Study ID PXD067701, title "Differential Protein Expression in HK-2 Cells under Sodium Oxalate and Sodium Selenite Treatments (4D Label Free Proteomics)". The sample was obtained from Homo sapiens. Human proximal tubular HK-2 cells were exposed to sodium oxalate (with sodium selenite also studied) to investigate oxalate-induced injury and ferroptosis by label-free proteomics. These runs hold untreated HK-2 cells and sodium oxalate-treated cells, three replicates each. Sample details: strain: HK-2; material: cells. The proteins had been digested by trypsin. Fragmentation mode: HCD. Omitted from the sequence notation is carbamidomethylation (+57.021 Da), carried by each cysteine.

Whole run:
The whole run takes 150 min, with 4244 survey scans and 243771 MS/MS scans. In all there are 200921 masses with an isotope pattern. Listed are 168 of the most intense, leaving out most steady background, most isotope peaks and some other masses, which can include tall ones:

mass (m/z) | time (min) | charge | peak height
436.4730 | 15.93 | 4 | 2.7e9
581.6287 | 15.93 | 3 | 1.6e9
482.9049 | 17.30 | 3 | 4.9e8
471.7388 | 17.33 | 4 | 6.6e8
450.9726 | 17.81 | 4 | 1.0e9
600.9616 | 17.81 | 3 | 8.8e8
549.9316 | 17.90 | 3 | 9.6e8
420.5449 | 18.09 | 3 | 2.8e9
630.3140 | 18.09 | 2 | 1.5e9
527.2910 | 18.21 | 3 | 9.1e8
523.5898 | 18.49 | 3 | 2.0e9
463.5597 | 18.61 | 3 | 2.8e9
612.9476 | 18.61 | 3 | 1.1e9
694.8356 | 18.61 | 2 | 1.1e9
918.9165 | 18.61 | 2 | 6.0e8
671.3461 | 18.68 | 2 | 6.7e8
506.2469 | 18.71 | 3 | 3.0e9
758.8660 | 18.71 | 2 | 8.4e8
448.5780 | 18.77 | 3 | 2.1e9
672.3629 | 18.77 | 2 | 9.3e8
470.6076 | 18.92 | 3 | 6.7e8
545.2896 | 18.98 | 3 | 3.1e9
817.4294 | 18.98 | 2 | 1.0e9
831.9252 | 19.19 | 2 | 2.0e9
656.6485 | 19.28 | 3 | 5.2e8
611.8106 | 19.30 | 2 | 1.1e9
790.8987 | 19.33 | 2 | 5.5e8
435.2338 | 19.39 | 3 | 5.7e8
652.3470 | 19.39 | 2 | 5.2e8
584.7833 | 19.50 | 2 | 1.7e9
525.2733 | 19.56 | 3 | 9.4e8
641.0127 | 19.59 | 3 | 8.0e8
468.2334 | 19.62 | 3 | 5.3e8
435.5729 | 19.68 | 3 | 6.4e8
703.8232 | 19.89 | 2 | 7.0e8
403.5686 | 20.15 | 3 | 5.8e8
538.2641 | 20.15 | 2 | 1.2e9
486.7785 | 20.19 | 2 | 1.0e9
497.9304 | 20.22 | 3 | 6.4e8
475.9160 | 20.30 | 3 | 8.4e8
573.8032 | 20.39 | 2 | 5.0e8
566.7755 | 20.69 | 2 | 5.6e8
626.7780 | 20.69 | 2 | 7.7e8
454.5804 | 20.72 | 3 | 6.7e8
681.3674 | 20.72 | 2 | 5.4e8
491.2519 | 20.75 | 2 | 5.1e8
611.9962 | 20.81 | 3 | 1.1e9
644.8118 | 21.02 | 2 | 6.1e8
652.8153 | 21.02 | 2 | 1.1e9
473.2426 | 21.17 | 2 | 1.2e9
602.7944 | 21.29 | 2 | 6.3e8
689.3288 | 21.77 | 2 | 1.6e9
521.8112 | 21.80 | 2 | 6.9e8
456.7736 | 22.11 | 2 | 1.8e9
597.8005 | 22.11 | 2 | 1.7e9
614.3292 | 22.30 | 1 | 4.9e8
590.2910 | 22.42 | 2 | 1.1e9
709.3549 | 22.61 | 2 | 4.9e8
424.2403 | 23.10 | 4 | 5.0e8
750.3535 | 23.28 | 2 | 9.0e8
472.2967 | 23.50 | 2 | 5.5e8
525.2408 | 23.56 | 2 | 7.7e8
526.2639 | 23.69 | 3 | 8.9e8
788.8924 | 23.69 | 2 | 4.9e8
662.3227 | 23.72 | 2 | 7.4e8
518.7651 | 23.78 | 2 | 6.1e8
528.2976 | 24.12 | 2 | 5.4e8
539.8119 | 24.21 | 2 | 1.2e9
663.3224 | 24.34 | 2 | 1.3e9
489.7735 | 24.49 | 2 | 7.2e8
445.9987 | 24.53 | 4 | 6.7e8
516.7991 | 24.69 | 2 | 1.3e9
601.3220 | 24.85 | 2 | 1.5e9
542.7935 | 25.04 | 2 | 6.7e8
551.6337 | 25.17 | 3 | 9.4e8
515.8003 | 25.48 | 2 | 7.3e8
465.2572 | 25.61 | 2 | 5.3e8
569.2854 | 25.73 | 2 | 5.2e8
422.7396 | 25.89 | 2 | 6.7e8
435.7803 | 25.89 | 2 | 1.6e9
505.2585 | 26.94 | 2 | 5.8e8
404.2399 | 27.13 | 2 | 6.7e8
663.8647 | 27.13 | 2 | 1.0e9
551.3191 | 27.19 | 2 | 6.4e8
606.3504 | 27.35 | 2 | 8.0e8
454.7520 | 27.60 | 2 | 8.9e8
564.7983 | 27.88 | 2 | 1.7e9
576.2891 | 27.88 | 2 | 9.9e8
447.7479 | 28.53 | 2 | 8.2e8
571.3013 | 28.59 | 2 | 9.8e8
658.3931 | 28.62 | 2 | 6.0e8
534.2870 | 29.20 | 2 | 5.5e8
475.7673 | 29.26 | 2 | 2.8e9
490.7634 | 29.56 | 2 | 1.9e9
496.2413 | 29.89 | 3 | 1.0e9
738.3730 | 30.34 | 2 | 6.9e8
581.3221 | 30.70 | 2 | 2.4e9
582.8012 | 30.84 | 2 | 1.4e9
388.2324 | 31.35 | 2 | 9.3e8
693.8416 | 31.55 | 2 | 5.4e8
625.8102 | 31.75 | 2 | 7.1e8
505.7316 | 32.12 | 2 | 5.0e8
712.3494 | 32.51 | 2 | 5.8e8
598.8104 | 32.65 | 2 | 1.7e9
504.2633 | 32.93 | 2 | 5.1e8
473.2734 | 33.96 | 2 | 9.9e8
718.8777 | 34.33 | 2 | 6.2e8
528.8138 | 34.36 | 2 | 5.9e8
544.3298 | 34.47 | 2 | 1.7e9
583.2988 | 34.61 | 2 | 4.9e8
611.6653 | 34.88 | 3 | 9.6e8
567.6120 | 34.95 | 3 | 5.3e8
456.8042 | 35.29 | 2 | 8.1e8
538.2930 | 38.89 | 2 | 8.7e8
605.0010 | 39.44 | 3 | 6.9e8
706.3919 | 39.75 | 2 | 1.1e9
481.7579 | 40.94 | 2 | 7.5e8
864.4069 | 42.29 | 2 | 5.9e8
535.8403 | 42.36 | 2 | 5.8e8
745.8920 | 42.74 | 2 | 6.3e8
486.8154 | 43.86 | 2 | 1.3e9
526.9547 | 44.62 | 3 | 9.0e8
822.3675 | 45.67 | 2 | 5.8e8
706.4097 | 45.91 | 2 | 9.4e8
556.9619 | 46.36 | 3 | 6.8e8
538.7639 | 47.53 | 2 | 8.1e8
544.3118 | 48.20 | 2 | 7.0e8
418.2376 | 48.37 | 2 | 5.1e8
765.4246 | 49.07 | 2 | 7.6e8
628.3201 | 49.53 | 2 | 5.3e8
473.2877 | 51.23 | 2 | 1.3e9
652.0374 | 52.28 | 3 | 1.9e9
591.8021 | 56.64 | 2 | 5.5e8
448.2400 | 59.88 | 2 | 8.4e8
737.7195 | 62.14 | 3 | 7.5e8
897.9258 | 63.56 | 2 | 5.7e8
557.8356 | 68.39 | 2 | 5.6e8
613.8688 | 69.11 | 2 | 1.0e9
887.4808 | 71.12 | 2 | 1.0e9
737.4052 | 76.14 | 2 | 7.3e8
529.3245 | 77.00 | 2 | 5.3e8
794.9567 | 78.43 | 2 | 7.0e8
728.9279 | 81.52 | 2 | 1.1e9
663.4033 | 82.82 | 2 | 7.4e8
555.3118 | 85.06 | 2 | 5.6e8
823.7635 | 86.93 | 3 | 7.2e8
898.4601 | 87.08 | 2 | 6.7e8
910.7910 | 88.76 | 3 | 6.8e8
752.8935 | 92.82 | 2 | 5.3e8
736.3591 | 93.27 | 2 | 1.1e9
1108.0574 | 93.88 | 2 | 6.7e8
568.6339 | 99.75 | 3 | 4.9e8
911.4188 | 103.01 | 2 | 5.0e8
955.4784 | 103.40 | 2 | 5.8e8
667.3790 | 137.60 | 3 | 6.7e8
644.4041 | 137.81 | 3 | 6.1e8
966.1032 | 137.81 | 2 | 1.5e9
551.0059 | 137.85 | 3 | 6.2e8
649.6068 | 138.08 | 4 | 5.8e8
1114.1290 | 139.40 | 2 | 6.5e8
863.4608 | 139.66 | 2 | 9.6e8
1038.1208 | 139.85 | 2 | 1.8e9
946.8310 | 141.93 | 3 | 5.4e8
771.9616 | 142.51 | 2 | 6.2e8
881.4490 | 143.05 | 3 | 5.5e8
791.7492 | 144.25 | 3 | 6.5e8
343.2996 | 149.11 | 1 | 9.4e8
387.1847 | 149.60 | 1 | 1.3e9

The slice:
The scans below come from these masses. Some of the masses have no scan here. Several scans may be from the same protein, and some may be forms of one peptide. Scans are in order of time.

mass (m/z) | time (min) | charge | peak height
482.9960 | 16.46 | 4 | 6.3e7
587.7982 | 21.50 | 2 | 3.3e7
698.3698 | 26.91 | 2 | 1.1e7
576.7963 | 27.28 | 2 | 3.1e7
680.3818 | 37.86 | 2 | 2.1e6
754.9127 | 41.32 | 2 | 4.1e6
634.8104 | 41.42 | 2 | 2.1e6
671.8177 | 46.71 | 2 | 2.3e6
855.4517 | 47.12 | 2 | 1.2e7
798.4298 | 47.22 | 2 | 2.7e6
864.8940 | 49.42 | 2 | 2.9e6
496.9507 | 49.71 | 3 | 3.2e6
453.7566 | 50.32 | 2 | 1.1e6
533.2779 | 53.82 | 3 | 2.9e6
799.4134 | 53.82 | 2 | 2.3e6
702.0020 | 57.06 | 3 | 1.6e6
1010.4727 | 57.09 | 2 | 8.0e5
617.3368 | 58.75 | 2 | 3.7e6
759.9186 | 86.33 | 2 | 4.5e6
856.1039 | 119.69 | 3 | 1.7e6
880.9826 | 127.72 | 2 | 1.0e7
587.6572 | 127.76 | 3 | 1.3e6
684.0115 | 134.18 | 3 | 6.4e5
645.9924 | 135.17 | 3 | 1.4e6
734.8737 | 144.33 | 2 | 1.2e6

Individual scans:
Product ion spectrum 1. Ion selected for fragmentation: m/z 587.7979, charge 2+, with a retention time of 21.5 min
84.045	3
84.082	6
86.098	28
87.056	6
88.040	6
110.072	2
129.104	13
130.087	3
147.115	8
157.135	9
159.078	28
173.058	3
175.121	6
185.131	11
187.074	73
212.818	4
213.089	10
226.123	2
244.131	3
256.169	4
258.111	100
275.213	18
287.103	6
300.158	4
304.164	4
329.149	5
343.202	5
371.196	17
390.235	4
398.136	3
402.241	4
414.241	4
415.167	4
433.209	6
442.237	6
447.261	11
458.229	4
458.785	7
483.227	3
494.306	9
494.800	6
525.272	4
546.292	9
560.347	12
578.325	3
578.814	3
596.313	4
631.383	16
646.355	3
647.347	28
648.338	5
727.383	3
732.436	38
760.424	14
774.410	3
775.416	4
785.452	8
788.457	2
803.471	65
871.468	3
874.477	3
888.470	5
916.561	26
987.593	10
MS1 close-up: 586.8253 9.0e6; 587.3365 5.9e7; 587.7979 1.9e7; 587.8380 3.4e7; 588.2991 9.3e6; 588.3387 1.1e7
Fragment annotation: 175.121 is y1 +R, 304.164 is y2 +E, 433.209 is y3 +E, 546.292 is y4 +L, 647.347 is y5 +T, 760.424 is y6 +L, 173.058 is b2 +DG, 287.103 is b3 +N, 415.167 is b4 +Q, 871.468 is y7-NH3, 398.136 is b4-NH3, 88.040 is a1, 84.045 is immonium E-H2O, 86.098 is immonium L/I, 87.056 is immonium N
Best match: DGNQLTLEER
P(correct): 99%

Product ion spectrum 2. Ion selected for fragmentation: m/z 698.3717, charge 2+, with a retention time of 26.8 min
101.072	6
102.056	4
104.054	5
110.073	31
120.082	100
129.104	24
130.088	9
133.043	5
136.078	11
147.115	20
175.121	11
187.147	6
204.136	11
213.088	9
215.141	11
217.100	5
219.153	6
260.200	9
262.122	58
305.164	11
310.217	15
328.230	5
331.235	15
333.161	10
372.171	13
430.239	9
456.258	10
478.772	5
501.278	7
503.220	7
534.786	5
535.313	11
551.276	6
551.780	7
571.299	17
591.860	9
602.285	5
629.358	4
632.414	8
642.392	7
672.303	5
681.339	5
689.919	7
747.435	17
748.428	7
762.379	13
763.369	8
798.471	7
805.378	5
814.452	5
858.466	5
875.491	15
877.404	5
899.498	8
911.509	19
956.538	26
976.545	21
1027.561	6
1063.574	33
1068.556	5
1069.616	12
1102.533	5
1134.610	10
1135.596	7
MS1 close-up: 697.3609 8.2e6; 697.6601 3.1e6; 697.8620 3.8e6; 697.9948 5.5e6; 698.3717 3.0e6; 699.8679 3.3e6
Fragment annotation: 147.115 is y1 +K, 260.200 is y2 +L, 331.235 is y3 +A, 632.414 is y6 +TTV, 747.435 is y7 +D, 875.491 is y8 +Q, 976.545 is y9 +T, 1063.574 is y10 +S, 1134.610 is y11 +A, 262.122 is b3 +GGF, 333.161 is b4 +A, 129.104 is y1-H2O, 130.088 is y1-NH3, 858.466 is y8-NH3, 305.164 is a4, 101.072 is immonium Q, 120.082 is immonium F
Best match: GGFASTQDTTVALK
P(correct): 99%

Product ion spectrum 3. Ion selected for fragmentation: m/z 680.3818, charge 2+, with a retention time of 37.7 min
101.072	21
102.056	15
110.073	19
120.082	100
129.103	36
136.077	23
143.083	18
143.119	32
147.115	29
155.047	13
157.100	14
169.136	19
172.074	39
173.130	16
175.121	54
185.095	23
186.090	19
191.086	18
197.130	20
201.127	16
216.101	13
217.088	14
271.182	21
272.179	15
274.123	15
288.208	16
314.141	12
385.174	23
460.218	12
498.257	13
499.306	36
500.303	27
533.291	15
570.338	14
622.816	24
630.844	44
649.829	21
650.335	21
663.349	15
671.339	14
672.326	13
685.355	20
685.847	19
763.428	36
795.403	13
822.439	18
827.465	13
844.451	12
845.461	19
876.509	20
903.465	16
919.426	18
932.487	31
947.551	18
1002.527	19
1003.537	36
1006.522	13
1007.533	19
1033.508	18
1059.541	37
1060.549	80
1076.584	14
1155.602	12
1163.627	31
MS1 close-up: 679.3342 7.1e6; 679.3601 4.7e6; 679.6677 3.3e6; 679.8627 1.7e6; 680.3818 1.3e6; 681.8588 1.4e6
Fragment annotation: 147.115 is y1 +K, 763.428 is y7, 876.509 is y8 +I, 947.551 is y9 +A, 1163.627 is y11 +SE, 630.844 is y12++ +P, 197.130 is b2 +VP, 129.103 is y1-H2O, 169.136 is a2, 102.056 is immonium E
Best match: VPSEAISLSETVK
P(correct): 99%

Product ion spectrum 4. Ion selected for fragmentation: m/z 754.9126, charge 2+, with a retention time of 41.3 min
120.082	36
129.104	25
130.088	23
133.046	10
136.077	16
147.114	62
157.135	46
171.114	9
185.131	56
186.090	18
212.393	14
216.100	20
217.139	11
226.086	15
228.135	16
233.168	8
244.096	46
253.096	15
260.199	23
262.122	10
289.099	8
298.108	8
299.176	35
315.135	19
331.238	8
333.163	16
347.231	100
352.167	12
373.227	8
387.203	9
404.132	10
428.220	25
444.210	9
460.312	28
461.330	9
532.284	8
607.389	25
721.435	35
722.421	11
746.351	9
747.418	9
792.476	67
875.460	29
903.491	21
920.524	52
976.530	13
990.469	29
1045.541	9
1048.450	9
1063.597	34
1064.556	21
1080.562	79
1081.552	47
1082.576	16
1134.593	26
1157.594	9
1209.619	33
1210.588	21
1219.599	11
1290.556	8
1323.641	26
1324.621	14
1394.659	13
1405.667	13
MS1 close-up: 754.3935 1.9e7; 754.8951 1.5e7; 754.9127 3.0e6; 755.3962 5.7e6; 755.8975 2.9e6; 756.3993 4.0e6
Compared with scan 2, the neutral mass is about 113.08 Da heavier. Recurring here: that scan's y1, y2, y3, y7, y9 and y11.
Fragment annotation: 147.114 is y1 +K, 260.199 is y2 +L, 331.238 is y3 +A, 747.418 is y7, 976.530 is y9 +TQ, 532.284 is y10++ +S, 1134.593 is y11 +A, 171.114 is b2 +LG, 228.135 is b3 +G, 129.104 is y1-H2O, 130.088 is y1-NH3, 1045.541 is y10-H2O, 120.082 is immonium F
Best match: LGGFASTQDTTVALK
P(correct): 99%

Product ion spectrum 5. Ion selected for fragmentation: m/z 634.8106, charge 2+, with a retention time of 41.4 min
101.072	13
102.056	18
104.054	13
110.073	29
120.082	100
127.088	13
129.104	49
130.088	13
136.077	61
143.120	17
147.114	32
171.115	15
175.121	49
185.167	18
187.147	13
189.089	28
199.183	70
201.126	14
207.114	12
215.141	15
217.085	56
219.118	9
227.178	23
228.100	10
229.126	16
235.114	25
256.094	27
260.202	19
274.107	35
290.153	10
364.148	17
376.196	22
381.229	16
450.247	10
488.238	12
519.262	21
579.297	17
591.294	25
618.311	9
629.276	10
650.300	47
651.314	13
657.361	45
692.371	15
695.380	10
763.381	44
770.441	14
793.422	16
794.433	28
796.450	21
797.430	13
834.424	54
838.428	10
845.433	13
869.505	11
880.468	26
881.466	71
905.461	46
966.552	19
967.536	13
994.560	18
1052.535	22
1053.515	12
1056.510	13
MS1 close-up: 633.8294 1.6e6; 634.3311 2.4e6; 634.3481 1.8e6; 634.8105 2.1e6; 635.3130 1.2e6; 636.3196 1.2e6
Fragment annotation: 175.121 is y1 +R, 519.262 is y4 +NTE, 650.300 is y5 +M, 763.381 is y6 +L, 834.424 is y7 +A, 905.461 is y8 +A, 1052.535 is y9 +F, 591.294 is y10++ +E, 217.085 is b2 +SE, 189.089 is a2, 290.153 is int. FAA, 102.056 is immonium E, 104.054 is immonium M, 120.082 is immonium F
Best match: SEFAALMNTER
P(correct): 99%

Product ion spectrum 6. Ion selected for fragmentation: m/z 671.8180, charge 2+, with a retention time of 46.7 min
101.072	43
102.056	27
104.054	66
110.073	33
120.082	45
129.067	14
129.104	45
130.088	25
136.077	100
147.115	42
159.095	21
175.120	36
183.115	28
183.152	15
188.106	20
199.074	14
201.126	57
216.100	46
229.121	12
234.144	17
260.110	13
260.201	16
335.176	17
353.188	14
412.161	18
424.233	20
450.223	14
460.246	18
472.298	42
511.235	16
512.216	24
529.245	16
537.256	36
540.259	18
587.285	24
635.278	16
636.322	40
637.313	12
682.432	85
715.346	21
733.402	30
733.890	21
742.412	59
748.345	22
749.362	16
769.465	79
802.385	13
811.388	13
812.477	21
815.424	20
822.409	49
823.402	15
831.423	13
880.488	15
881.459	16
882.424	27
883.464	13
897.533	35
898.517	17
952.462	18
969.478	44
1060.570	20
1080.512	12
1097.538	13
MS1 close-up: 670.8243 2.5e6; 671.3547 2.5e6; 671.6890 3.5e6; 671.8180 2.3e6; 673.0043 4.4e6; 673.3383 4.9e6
Fragment annotation: 147.115 is y1 +K, 234.144 is y2 +S, 450.223 is y4 +SE, 537.256 is y5 +S, 636.322 is y6 +V, 822.409 is y7 +W, 969.478 is y8 +F, 1097.538 is y9 +Q, 129.104 is y1-H2O, 130.088 is y1-NH3, 1080.512 is y9-NH3, 101.072 is immonium Q, 102.056 is immonium E, 104.054 is immonium M, 120.082 is immonium F, 159.095 is immonium W
Best match: GGMQFWVSSESK
P(correct): 99%

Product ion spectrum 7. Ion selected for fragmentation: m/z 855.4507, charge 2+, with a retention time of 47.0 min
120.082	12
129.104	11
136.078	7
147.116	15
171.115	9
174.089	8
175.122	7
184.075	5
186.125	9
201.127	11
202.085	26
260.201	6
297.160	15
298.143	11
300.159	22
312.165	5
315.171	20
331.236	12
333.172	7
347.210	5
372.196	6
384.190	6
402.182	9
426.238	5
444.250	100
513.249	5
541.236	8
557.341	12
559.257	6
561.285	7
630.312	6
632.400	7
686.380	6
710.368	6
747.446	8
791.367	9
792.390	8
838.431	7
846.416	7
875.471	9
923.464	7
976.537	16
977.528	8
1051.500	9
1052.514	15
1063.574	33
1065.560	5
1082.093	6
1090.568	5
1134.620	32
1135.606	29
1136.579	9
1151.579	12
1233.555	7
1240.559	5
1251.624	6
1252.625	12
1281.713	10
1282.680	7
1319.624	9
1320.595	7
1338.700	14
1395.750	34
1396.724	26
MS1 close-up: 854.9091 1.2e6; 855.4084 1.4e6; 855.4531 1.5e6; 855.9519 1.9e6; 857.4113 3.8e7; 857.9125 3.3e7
Against scan 4, this peptide measures about 201.08 Da heavier. Shared peaks include scan 4's y1, y2, y3 and y9. Shifted by that mass: scan 4's b2 to 372.196 (b4 here).
Fragment annotation: 147.116 is y1 +K, 260.201 is y2 +L, 331.236 is y3 +A, 632.400 is y6 +TTV, 747.446 is y7 +D, 875.471 is y8 +Q, 976.537 is y9 +T, 1063.574 is y10 +S, 1134.620 is y11 +A, 1338.700 is y13 +GF, 1395.750 is y14 +G, 202.085 is b2 +NS, 315.171 is b3 +L, 372.196 is b4 +G, 129.104 is y1-H2O, 184.075 is b2-H2O, 297.160 is b3-H2O, 298.143 is b3-NH3, 559.257 is b6-NH3, 174.089 is a2, 120.082 is immonium F
Best match: NSLGGFASTQDTTVALK
P(correct): 99%

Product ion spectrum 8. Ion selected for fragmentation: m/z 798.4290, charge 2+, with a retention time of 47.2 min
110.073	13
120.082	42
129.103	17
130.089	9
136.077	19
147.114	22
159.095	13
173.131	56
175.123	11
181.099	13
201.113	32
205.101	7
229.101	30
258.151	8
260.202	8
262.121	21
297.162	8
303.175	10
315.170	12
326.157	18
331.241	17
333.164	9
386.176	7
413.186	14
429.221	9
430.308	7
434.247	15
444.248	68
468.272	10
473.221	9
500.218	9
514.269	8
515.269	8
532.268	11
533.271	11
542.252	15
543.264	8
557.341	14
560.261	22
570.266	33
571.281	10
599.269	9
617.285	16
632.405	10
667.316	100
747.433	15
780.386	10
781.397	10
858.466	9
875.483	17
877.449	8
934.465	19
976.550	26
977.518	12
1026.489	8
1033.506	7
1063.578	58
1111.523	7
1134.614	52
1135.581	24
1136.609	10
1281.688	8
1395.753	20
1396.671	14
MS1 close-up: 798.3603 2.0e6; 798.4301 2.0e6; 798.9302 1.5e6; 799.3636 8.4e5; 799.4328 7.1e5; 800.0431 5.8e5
Against scan 4, this peptide measures about 87.03 Da heavier. Recurring here: that scan's y1, y2, y3, y7, y9 and y11. Moved by the same mass: that scan's b2 to 258.151 (b3 here), b3 to 315.170 (b4 here).
Fragment annotation: 147.114 is y1 +K, 260.202 is y2 +L, 331.241 is y3 +A, 430.308 is y4 +V, 632.405 is y6 +TT, 747.433 is y7 +D, 976.550 is y9 +TQ, 1063.578 is y10 +S, 1134.614 is y11 +A, 1281.688 is y12 +F, 258.151 is b3 +SLG, 315.170 is b4 +G, 129.103 is y1-H2O, 130.089 is y1-NH3, 858.466 is y8-NH3, 297.162 is b4-H2O, 515.269 is b6-H2O, 173.131 is a2, 262.121 is int. GGF, 120.082 is immonium F
Best match: SLGGFASTQDTTVALK
P(correct): 99%

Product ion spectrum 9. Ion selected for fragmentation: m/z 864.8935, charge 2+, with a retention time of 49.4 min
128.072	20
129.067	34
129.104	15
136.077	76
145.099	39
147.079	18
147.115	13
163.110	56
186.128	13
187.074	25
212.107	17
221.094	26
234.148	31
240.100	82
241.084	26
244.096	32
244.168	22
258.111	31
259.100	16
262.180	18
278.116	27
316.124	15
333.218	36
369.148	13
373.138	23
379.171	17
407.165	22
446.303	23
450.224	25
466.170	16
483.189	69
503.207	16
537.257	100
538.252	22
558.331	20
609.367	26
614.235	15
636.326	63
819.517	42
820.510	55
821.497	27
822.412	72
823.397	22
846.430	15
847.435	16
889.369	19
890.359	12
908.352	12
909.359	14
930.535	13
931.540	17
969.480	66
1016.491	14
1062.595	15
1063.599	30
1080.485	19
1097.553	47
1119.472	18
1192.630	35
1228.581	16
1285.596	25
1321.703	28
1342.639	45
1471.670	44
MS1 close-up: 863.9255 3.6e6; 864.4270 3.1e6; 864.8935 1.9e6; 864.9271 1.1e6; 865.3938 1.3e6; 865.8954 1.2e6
Relative to scan 6, this peptide measures about 386.15 Da heavier. The peaks in common include scan 6's y1, y2, y4, y5, y6, y7 and y8.
Fragment annotation: 147.115 is y1 +K, 234.148 is y2 +S, 450.224 is y4 +SE, 537.257 is y5 +S, 636.326 is y6 +V, 822.412 is y7 +W, 969.480 is y8 +F, 1228.581 is y10 +MQ, 1285.596 is y11 +G, 1471.670 is y13 +EG, 258.111 is b2 +EQ, 129.104 is y1-H2O, 240.100 is b2-H2O, 241.084 is b2-NH3, 369.148 is b3-H2O, 483.189 is b5-H2O, 614.235 is b6-H2O, 889.369 is b8-H2O, 244.096 is int. EGG
Best match: EQEGGMQFWVSSESK
P(correct): 99%

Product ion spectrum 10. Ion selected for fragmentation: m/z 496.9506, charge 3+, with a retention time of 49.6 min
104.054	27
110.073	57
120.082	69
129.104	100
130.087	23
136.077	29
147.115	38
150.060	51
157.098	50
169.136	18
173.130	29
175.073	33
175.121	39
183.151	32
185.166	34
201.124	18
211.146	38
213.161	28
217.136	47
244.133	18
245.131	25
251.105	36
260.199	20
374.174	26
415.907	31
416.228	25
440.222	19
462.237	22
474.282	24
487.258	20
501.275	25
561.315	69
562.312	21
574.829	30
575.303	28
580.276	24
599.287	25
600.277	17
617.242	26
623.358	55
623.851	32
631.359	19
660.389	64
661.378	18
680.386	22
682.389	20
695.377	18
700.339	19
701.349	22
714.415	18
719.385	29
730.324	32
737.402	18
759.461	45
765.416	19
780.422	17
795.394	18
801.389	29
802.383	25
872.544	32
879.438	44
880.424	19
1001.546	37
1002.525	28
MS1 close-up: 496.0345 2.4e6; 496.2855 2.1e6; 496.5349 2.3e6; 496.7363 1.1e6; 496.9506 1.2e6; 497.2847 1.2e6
Fragment annotation: 175.121 is y1 +R, 474.282 is y4 +GNK, 561.315 is y5 +S, 660.389 is y6 +V, 759.461 is y7 +V, 872.544 is y8 +L, 574.829 is y10++ +FE, 623.358 is y11++ +P, 415.907 is y11+++, 695.377 is y13++ +GS, 157.098 is b2 +VG, 244.133 is b3 +S, 599.287 is b6-H2O, 129.104 is a2, 374.174 is int. PFE, 487.258 is int. PFEL, 120.082 is immonium F
Best match: VGSPFELVVSGNKR
P(correct): 99%

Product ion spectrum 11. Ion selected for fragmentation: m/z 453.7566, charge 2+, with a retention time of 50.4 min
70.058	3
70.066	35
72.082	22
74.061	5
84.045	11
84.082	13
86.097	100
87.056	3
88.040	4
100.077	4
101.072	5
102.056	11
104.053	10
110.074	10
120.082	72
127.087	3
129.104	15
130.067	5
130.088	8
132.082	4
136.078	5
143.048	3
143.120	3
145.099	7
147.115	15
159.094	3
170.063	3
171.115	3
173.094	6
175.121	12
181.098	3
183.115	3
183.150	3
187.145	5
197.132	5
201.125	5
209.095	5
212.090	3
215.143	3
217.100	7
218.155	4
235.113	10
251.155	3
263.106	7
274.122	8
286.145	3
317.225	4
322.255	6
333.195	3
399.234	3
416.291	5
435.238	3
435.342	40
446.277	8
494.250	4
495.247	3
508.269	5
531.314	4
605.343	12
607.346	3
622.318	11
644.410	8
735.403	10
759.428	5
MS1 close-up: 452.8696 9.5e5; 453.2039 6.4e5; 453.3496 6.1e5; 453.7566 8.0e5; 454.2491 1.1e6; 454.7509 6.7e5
Fragment annotation: 147.115 is y1 +K, 317.225 is y3 +AV, 416.291 is y4 +V, 531.314 is y5 +D, 644.410 is y6 +L, 759.428 is y7 +D, 263.106 is b2 +FD, 129.104 is y1-H2O, 130.088 is y1-NH3, 235.113 is a2, 286.145 is int. DVA, 72.082 is immonium V, 84.082 is immonium K-NH3, 86.097 is immonium L/I, 88.040 is immonium D, 120.082 is immonium F
Best match: FDLDVAVK
P(correct): 85%

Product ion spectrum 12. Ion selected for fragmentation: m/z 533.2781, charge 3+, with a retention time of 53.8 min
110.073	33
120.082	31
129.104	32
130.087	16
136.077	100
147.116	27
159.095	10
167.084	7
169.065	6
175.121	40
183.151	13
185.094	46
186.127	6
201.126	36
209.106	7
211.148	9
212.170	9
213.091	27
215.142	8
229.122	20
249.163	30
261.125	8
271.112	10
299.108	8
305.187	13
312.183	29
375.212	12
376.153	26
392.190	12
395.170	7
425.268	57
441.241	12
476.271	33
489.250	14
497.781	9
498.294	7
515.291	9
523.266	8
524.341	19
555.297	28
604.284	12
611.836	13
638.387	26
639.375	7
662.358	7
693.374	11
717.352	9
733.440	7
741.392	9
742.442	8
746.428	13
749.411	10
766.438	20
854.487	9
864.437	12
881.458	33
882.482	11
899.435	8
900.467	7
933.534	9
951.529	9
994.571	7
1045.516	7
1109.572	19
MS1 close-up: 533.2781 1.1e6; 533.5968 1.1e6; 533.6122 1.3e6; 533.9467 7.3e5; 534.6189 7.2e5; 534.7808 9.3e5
Fragment annotation: 175.121 is y1 +R, 312.183 is y2 +H, 425.268 is y3 +L, 524.341 is y4 +V, 638.387 is y5 +N, 766.438 is y6 +Q, 881.458 is y7 +D, 441.241 is y7++, 994.571 is y8 +I, 497.781 is y8++, 1109.572 is y9 +D, 555.297 is y9++, 611.836 is y10++ +I, 693.374 is y11++ +Y, 213.091 is b2 +DP, 376.153 is b3 +Y, 717.352 is b6 +IDI, 749.411 is y6-NH3, 375.212 is y6-NH3++, 864.437 is y7-NH3, 185.094 is a2, 201.126 is int. ID-CO, 229.122 is int. ID, 261.125 is int. PY, 110.073 is immonium H, 136.077 is immonium Y
Best match: DPYIDIDQNVLHR
P(correct): 99%

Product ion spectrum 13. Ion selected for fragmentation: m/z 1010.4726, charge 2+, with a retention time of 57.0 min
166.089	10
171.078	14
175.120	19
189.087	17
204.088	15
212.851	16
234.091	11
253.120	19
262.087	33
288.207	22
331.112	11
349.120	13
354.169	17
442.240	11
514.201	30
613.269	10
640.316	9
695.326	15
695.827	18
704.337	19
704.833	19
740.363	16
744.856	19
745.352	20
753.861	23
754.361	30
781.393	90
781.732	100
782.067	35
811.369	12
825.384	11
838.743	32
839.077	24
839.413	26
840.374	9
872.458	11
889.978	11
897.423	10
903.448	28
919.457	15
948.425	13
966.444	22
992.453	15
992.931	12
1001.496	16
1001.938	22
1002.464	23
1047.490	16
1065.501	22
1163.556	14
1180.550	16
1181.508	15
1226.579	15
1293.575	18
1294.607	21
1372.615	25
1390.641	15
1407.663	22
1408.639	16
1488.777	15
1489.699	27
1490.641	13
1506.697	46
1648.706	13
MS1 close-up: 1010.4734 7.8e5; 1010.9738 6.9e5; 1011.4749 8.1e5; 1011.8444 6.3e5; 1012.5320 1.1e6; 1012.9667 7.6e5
Fragment annotation: 166.089 is y1 +F, 253.120 is y2 +S, 354.169 is y3 +T, 514.201 is y4 +C, 613.269 is y5 +V, 1648.706 is y14, 966.444 is b8, 1065.501 is b9 +V, 1180.550 is b10 +D, 1407.663 is b12 +LN, 704.337 is b12++, 1506.697 is b13 +V, 753.861 is b13++, 811.369 is b7-H2O, 948.425 is b8-H2O, 1047.490 is b9-H2O, 1390.641 is b12-NH3, 695.326 is b12-H2O++, 695.827 is b12-NH3++, 1489.699 is b13-NH3, 744.856 is b13-H2O++, 745.352 is b13-NH3++, 825.384 is b14-NH3++, 1001.938 is prec-NH3++, 331.112 is int. CTS-H2O, 349.120 is int. CTS, 704.833 is b12++ M+1, 754.361 is b13++ M+1
Best match: ENKDDLNHVDLNVCTSF
P(correct): 99%

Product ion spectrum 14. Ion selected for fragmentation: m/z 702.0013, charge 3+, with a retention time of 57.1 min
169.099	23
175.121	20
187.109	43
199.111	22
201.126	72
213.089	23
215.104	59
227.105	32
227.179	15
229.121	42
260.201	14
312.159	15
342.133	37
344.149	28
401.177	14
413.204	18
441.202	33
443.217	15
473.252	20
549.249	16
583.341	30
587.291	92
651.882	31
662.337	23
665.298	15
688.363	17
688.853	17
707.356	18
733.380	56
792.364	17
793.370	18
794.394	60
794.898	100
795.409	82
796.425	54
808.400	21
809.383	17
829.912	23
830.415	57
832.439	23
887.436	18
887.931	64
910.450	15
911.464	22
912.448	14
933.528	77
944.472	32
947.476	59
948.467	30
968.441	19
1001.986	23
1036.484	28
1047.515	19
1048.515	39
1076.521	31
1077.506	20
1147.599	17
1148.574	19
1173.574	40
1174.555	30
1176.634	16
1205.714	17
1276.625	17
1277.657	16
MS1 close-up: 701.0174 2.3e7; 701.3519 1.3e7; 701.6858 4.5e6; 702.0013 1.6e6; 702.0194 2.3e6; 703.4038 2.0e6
Fragment annotation: 175.121 is y1 +R, 473.252 is y5, 707.356 is y7 +SF, 808.400 is y8 +T, 968.441 is y9 +C, 344.149 is b3 +DDL, 1036.484 is b9, 1276.625 is y12-H2O
Best match: DDLNHVDLNVCTSFSGPGR isolated at M+1
P(correct): 85%

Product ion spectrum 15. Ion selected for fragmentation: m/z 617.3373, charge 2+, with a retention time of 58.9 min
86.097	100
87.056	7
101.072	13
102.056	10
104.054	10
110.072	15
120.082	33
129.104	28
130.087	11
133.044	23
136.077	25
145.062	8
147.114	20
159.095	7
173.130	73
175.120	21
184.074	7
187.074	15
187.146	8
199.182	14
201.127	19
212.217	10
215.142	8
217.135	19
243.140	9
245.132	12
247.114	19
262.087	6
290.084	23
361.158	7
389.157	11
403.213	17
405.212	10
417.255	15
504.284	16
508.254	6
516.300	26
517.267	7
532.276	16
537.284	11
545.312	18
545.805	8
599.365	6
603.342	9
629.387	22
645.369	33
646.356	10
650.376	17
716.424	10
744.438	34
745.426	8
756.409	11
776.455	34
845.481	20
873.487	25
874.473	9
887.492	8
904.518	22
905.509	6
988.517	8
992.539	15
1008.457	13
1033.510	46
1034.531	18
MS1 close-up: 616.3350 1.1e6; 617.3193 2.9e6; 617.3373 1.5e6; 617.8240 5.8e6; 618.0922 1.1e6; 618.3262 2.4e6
Fragment annotation: 147.114 is y1 +K, 405.212 is y4 +SGN, 504.284 is y5 +V, 603.342 is y6 +V, 716.424 is y7 +L, 845.481 is y8 +E, 992.539 is y9 +F, 545.312 is y10++ +P, 145.062 is b2 +GS, 129.104 is y1-H2O, 130.087 is y1-NH3, 86.097 is immonium L/I, 87.056 is immonium N, 102.056 is immonium E, 120.082 is immonium F
Best match: GSPFELVVSGNK
P(correct): 98%

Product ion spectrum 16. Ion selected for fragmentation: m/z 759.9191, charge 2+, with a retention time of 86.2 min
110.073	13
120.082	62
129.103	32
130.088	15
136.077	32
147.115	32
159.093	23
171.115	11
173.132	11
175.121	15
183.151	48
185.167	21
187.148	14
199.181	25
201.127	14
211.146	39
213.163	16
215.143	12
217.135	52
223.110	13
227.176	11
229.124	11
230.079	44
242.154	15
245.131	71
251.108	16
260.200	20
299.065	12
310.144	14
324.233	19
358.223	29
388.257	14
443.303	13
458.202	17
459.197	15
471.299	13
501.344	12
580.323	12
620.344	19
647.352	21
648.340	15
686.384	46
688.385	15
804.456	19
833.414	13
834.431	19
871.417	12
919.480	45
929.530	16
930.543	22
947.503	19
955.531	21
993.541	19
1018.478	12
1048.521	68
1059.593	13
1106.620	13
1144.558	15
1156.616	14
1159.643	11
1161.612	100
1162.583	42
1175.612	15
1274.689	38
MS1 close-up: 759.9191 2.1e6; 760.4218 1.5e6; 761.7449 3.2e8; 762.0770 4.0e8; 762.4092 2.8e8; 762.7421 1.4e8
Fragment annotation: 147.115 is y1 +K, 260.200 is y2 +L, 388.257 is y3 +Q, 501.344 is y4 +L, 804.456 is y7 +SSE, 919.480 is y8 +D, 1048.521 is y9 +E, 1161.612 is y10 +L, 1274.689 is y11 +I, 686.384 is y12++ +P, 245.131 is b2 +FP, 471.299 is b4 +IL, 1018.478 is b9, 129.103 is y1-H2O, 130.088 is y1-NH3, 1144.558 is y10-NH3, 871.417 is b8-H2O, 217.135 is a2, 443.303 is a4, 183.151 is int. PI-CO, 199.181 is int. IL-CO, 211.146 is int. PI, 227.176 is int. IL, 242.154 is int. LQ, 324.233 is int. PIL, 120.082 is immonium F
Best match: FPILEDSSELQLK
P(correct): 99%

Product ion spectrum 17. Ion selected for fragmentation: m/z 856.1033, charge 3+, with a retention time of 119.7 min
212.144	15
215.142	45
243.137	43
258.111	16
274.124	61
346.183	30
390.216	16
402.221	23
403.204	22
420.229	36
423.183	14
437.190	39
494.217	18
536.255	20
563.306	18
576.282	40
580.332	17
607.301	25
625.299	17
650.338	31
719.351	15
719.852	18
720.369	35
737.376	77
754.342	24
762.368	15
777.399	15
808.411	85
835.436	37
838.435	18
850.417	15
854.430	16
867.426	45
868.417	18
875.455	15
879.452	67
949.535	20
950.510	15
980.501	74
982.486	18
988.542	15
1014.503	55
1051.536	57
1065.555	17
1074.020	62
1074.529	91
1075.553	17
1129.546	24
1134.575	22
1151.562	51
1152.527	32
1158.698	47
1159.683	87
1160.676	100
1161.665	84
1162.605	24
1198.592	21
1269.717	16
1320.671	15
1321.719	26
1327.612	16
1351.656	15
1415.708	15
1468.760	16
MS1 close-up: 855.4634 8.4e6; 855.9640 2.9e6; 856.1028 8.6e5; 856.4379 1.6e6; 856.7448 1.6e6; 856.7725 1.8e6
Fragment annotation: 625.299 is y5, 754.342 is y6 +E, 867.426 is y7 +L, 1014.503 is y8 +F, 1151.562 is y9 +H, 576.282 is y9++, 1351.656 is y11 +SI, 854.430 is y14++ +VQE, 1074.020 is y18++, 420.229 is b3 +KYQ, 1415.708 is b12, 850.417 is b14++ +HF, 1129.546 is y19-NH3++, 402.221 is b3-H2O, 403.204 is b3-NH3, 1198.592 is b10-NH3, 1074.529 is y18++ M+1
Best match: KYQPNIDVQESIHFLESEFSR
P(correct): 90%
Likely also present: LCYVALDFEQEM(+15.99)ATAASSSSLEK, 3+, precursor 856.08. Ions: 274.124 is b2, 437.190 is b3, 536.255 is b4, 563.306 is y5, 650.338 is y6, 737.376 is y7, 808.411 is y8, 879.452 is y9, 980.501 is y10, 1051.536 is y11, 1327.612 is y13

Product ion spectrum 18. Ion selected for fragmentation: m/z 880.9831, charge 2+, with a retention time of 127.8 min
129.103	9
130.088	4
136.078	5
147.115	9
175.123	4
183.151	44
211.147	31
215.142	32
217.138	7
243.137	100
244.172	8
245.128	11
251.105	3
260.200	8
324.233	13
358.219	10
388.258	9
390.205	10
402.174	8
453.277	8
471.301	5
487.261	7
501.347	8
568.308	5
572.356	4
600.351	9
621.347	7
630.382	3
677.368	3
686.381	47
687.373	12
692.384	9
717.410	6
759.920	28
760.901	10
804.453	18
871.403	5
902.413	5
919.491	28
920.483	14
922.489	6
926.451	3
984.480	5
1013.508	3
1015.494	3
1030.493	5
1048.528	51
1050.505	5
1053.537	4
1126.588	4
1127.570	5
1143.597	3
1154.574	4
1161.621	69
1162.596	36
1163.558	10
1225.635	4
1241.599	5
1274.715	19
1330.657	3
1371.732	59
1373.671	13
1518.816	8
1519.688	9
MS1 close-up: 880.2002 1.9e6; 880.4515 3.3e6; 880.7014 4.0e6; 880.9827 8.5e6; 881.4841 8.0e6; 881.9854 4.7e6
Compared with scan 16, the neutral mass is about 242.13 Da heavier. Shared peaks include scan 16's y3, y4, y7, y8, y9, y10, y11 and y12++. Shifted by that mass: that scan's b2 to 487.261 (b4 here).
Fragment annotation: 147.115 is y1 +K, 260.200 is y2 +L, 388.258 is y3 +Q, 501.347 is y4 +L, 630.382 is y5 +E, 717.410 is y6 +S, 804.453 is y7 +S, 919.491 is y8 +D, 1048.528 is y9 +E, 1161.621 is y10 +L, 1274.715 is y11 +I, 1371.732 is y12 +P, 686.381 is y12++, 1518.816 is y13 +F, 759.920 is y13++, 243.137 is b2 +IE, 390.205 is b3 +F, 487.261 is b4 +P, 600.351 is b5 +I, 1373.671 is b12, 129.103 is y1-H2O, 130.088 is y1-NH3, 1030.493 is y9-H2O, 1143.597 is y10-H2O, 677.368 is y12-H2O++, 215.142 is a2, 183.151 is int. PI-CO, 211.147 is int. PI, 324.233 is int. PIL, 358.219 is int. FPI, 453.277 is int. PILE, 471.301 is int. FPIL, 568.308 is int. PILED
Best match: IEFPILEDSSELQLK
P(correct): 99%

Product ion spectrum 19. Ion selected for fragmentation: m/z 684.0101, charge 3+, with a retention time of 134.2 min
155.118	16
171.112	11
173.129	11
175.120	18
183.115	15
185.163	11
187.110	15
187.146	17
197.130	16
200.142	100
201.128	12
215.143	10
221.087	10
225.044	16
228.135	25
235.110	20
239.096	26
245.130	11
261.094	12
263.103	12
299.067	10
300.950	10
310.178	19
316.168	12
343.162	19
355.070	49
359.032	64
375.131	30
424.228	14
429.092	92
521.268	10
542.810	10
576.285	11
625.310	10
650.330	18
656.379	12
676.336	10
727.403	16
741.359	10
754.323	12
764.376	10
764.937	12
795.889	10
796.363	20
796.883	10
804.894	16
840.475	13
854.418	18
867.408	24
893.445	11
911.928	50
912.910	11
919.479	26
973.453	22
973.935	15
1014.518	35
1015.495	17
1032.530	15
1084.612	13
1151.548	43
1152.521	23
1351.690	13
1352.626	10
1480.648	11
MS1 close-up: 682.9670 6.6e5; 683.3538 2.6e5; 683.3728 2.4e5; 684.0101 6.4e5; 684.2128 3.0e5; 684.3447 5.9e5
Against scan 17, this peptide measures about 516.28 Da lighter. Shared peaks include scan 17's y7, y9, y9++ and y14++.
Fragment annotation: 175.120 is y1 +R, 754.323 is y6, 867.408 is y7 +L, 1151.548 is y9 +HF, 576.285 is y9++, 1351.690 is y11 +SI, 676.336 is y11++, 804.894 is y13++ +QE, 854.418 is y14++ +V, 911.928 is y15++ +D, 228.135 is b2 +NI, 343.162 is b3 +D, 795.889 is y13-H2O++, 796.363 is y13-NH3++, 200.142 is a2
Best match: NIDVQESIHFLESEFSR
P(correct): 99%

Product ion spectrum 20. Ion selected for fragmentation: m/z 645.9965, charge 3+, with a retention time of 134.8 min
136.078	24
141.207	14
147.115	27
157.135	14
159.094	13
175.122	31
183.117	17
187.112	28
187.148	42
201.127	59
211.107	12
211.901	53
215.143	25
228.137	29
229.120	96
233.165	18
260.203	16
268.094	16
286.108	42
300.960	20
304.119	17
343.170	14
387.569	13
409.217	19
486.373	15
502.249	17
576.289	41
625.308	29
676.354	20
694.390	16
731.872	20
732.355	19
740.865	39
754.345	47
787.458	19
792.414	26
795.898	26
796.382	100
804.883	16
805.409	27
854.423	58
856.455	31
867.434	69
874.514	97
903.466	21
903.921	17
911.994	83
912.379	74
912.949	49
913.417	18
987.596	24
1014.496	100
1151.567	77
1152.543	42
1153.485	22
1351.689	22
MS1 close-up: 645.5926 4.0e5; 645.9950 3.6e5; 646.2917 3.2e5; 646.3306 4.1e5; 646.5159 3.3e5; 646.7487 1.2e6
Compared with scan 19, the neutral mass is about 114.04 Da lighter. Recurring here: scan 19's y1, y9, y9++, y11, y13++ and y14++. Shifted by that mass: that scan's b3 to 229.120 (b2 here).
Fragment annotation: 175.122 is y1 +R, 409.217 is y3 +FS, 625.308 is y5 +SE, 754.345 is y6 +E, 867.434 is y7 +L, 1014.496 is y8 +F, 1151.567 is y9 +H, 576.289 is y9++, 1351.689 is y11 +SI, 676.354 is y11++, 740.865 is y12++ +E, 804.883 is y13++ +Q, 854.423 is y14++ +V, 229.120 is b2 +ID, 731.872 is y12-H2O++, 732.355 is y12-NH3++, 795.898 is y13-H2O++, 796.382 is y13-NH3++, 211.107 is b2-H2O, 201.127 is a2, 228.137 is int. VQ
Best match: IDVQESIHFLESEFSR
P(correct): 99%

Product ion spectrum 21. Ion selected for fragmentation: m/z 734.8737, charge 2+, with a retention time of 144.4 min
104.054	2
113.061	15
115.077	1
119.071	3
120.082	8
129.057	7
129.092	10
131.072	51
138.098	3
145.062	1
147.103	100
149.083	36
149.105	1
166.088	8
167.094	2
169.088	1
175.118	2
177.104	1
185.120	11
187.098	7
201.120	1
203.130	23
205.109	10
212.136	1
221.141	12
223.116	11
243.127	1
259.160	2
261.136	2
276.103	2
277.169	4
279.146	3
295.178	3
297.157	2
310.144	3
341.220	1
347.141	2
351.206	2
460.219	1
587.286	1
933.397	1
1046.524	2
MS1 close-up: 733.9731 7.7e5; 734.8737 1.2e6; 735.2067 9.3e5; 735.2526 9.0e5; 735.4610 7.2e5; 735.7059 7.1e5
Fragment annotation: 166.088 is y1 +F, 310.144 is y3 +SG, 145.062 is b2 +SG, 276.103 is b3 +M, 347.141 is b4 +A, 460.219 is b5 +L, 1046.524 is b10, 104.054 is immonium M, 120.082 is immonium F
Best match: SGMALMEVNLLSGF
P(correct): 70%

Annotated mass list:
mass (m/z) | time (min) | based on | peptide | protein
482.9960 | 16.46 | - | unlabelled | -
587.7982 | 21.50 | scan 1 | DGNQLTLEER | CD109
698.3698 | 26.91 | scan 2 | GGFASTQDTTVALK | CD109
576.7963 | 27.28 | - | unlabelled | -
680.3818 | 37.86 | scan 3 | VPSEAISLSETVK | CD109
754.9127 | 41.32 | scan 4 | LGGFASTQDTTVALK | CD109
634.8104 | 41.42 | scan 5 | SEFAALMNTER | CD109
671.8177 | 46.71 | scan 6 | GGMQFWVSSESK | CD109
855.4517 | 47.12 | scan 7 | NSLGGFASTQDTTVALK | CD109
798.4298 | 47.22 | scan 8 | SLGGFASTQDTTVALK | CD109
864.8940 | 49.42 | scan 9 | EQEGGMQFWVSSESK | CD109
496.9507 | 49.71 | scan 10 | VGSPFELVVSGNKR | CD109
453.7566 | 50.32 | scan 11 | FDLDVAVK | CD109
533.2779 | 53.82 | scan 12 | DPYIDIDQNVLHR | CD109
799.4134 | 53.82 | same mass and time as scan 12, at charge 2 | DPYIDIDQNVLHR | CD109
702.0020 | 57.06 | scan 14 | DDLNHVDLNVCTSFSGPGR isolated at M+1 | CD109
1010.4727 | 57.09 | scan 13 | ENKDDLNHVDLNVCTSF | CD109
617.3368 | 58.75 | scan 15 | GSPFELVVSGNK | CD109
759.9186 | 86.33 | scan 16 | FPILEDSSELQLK | CD109
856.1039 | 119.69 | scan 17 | KYQPNIDVQESIHFLESEFSR | CD109
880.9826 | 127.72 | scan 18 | IEFPILEDSSELQLK | CD109
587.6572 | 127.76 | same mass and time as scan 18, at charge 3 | IEFPILEDSSELQLK | CD109
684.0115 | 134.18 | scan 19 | NIDVQESIHFLESEFSR | CD109
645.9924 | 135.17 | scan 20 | IDVQESIHFLESEFSR | CD109
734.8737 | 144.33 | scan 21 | SGMALMEVNLLSGF (uncertain) | CD109, if the peptide is right

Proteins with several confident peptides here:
- Scans 1, 2, 3, 4, 5, 6, 7, 8, 9, 10, 11, 12, 13, 14, 15, 16, 17, 18, 19 and 20: 20 peptides of CD109 antigen (CD109, Q6YHK3). These scans cover residues 376-385, 430-444, 479-492, 1000-1012, 1061-1081, 1116-1130, 1173-1189, 1192-1202, 1281-1310 and 1326-1338 of its 1445 residues. Scan 21 may belong here too.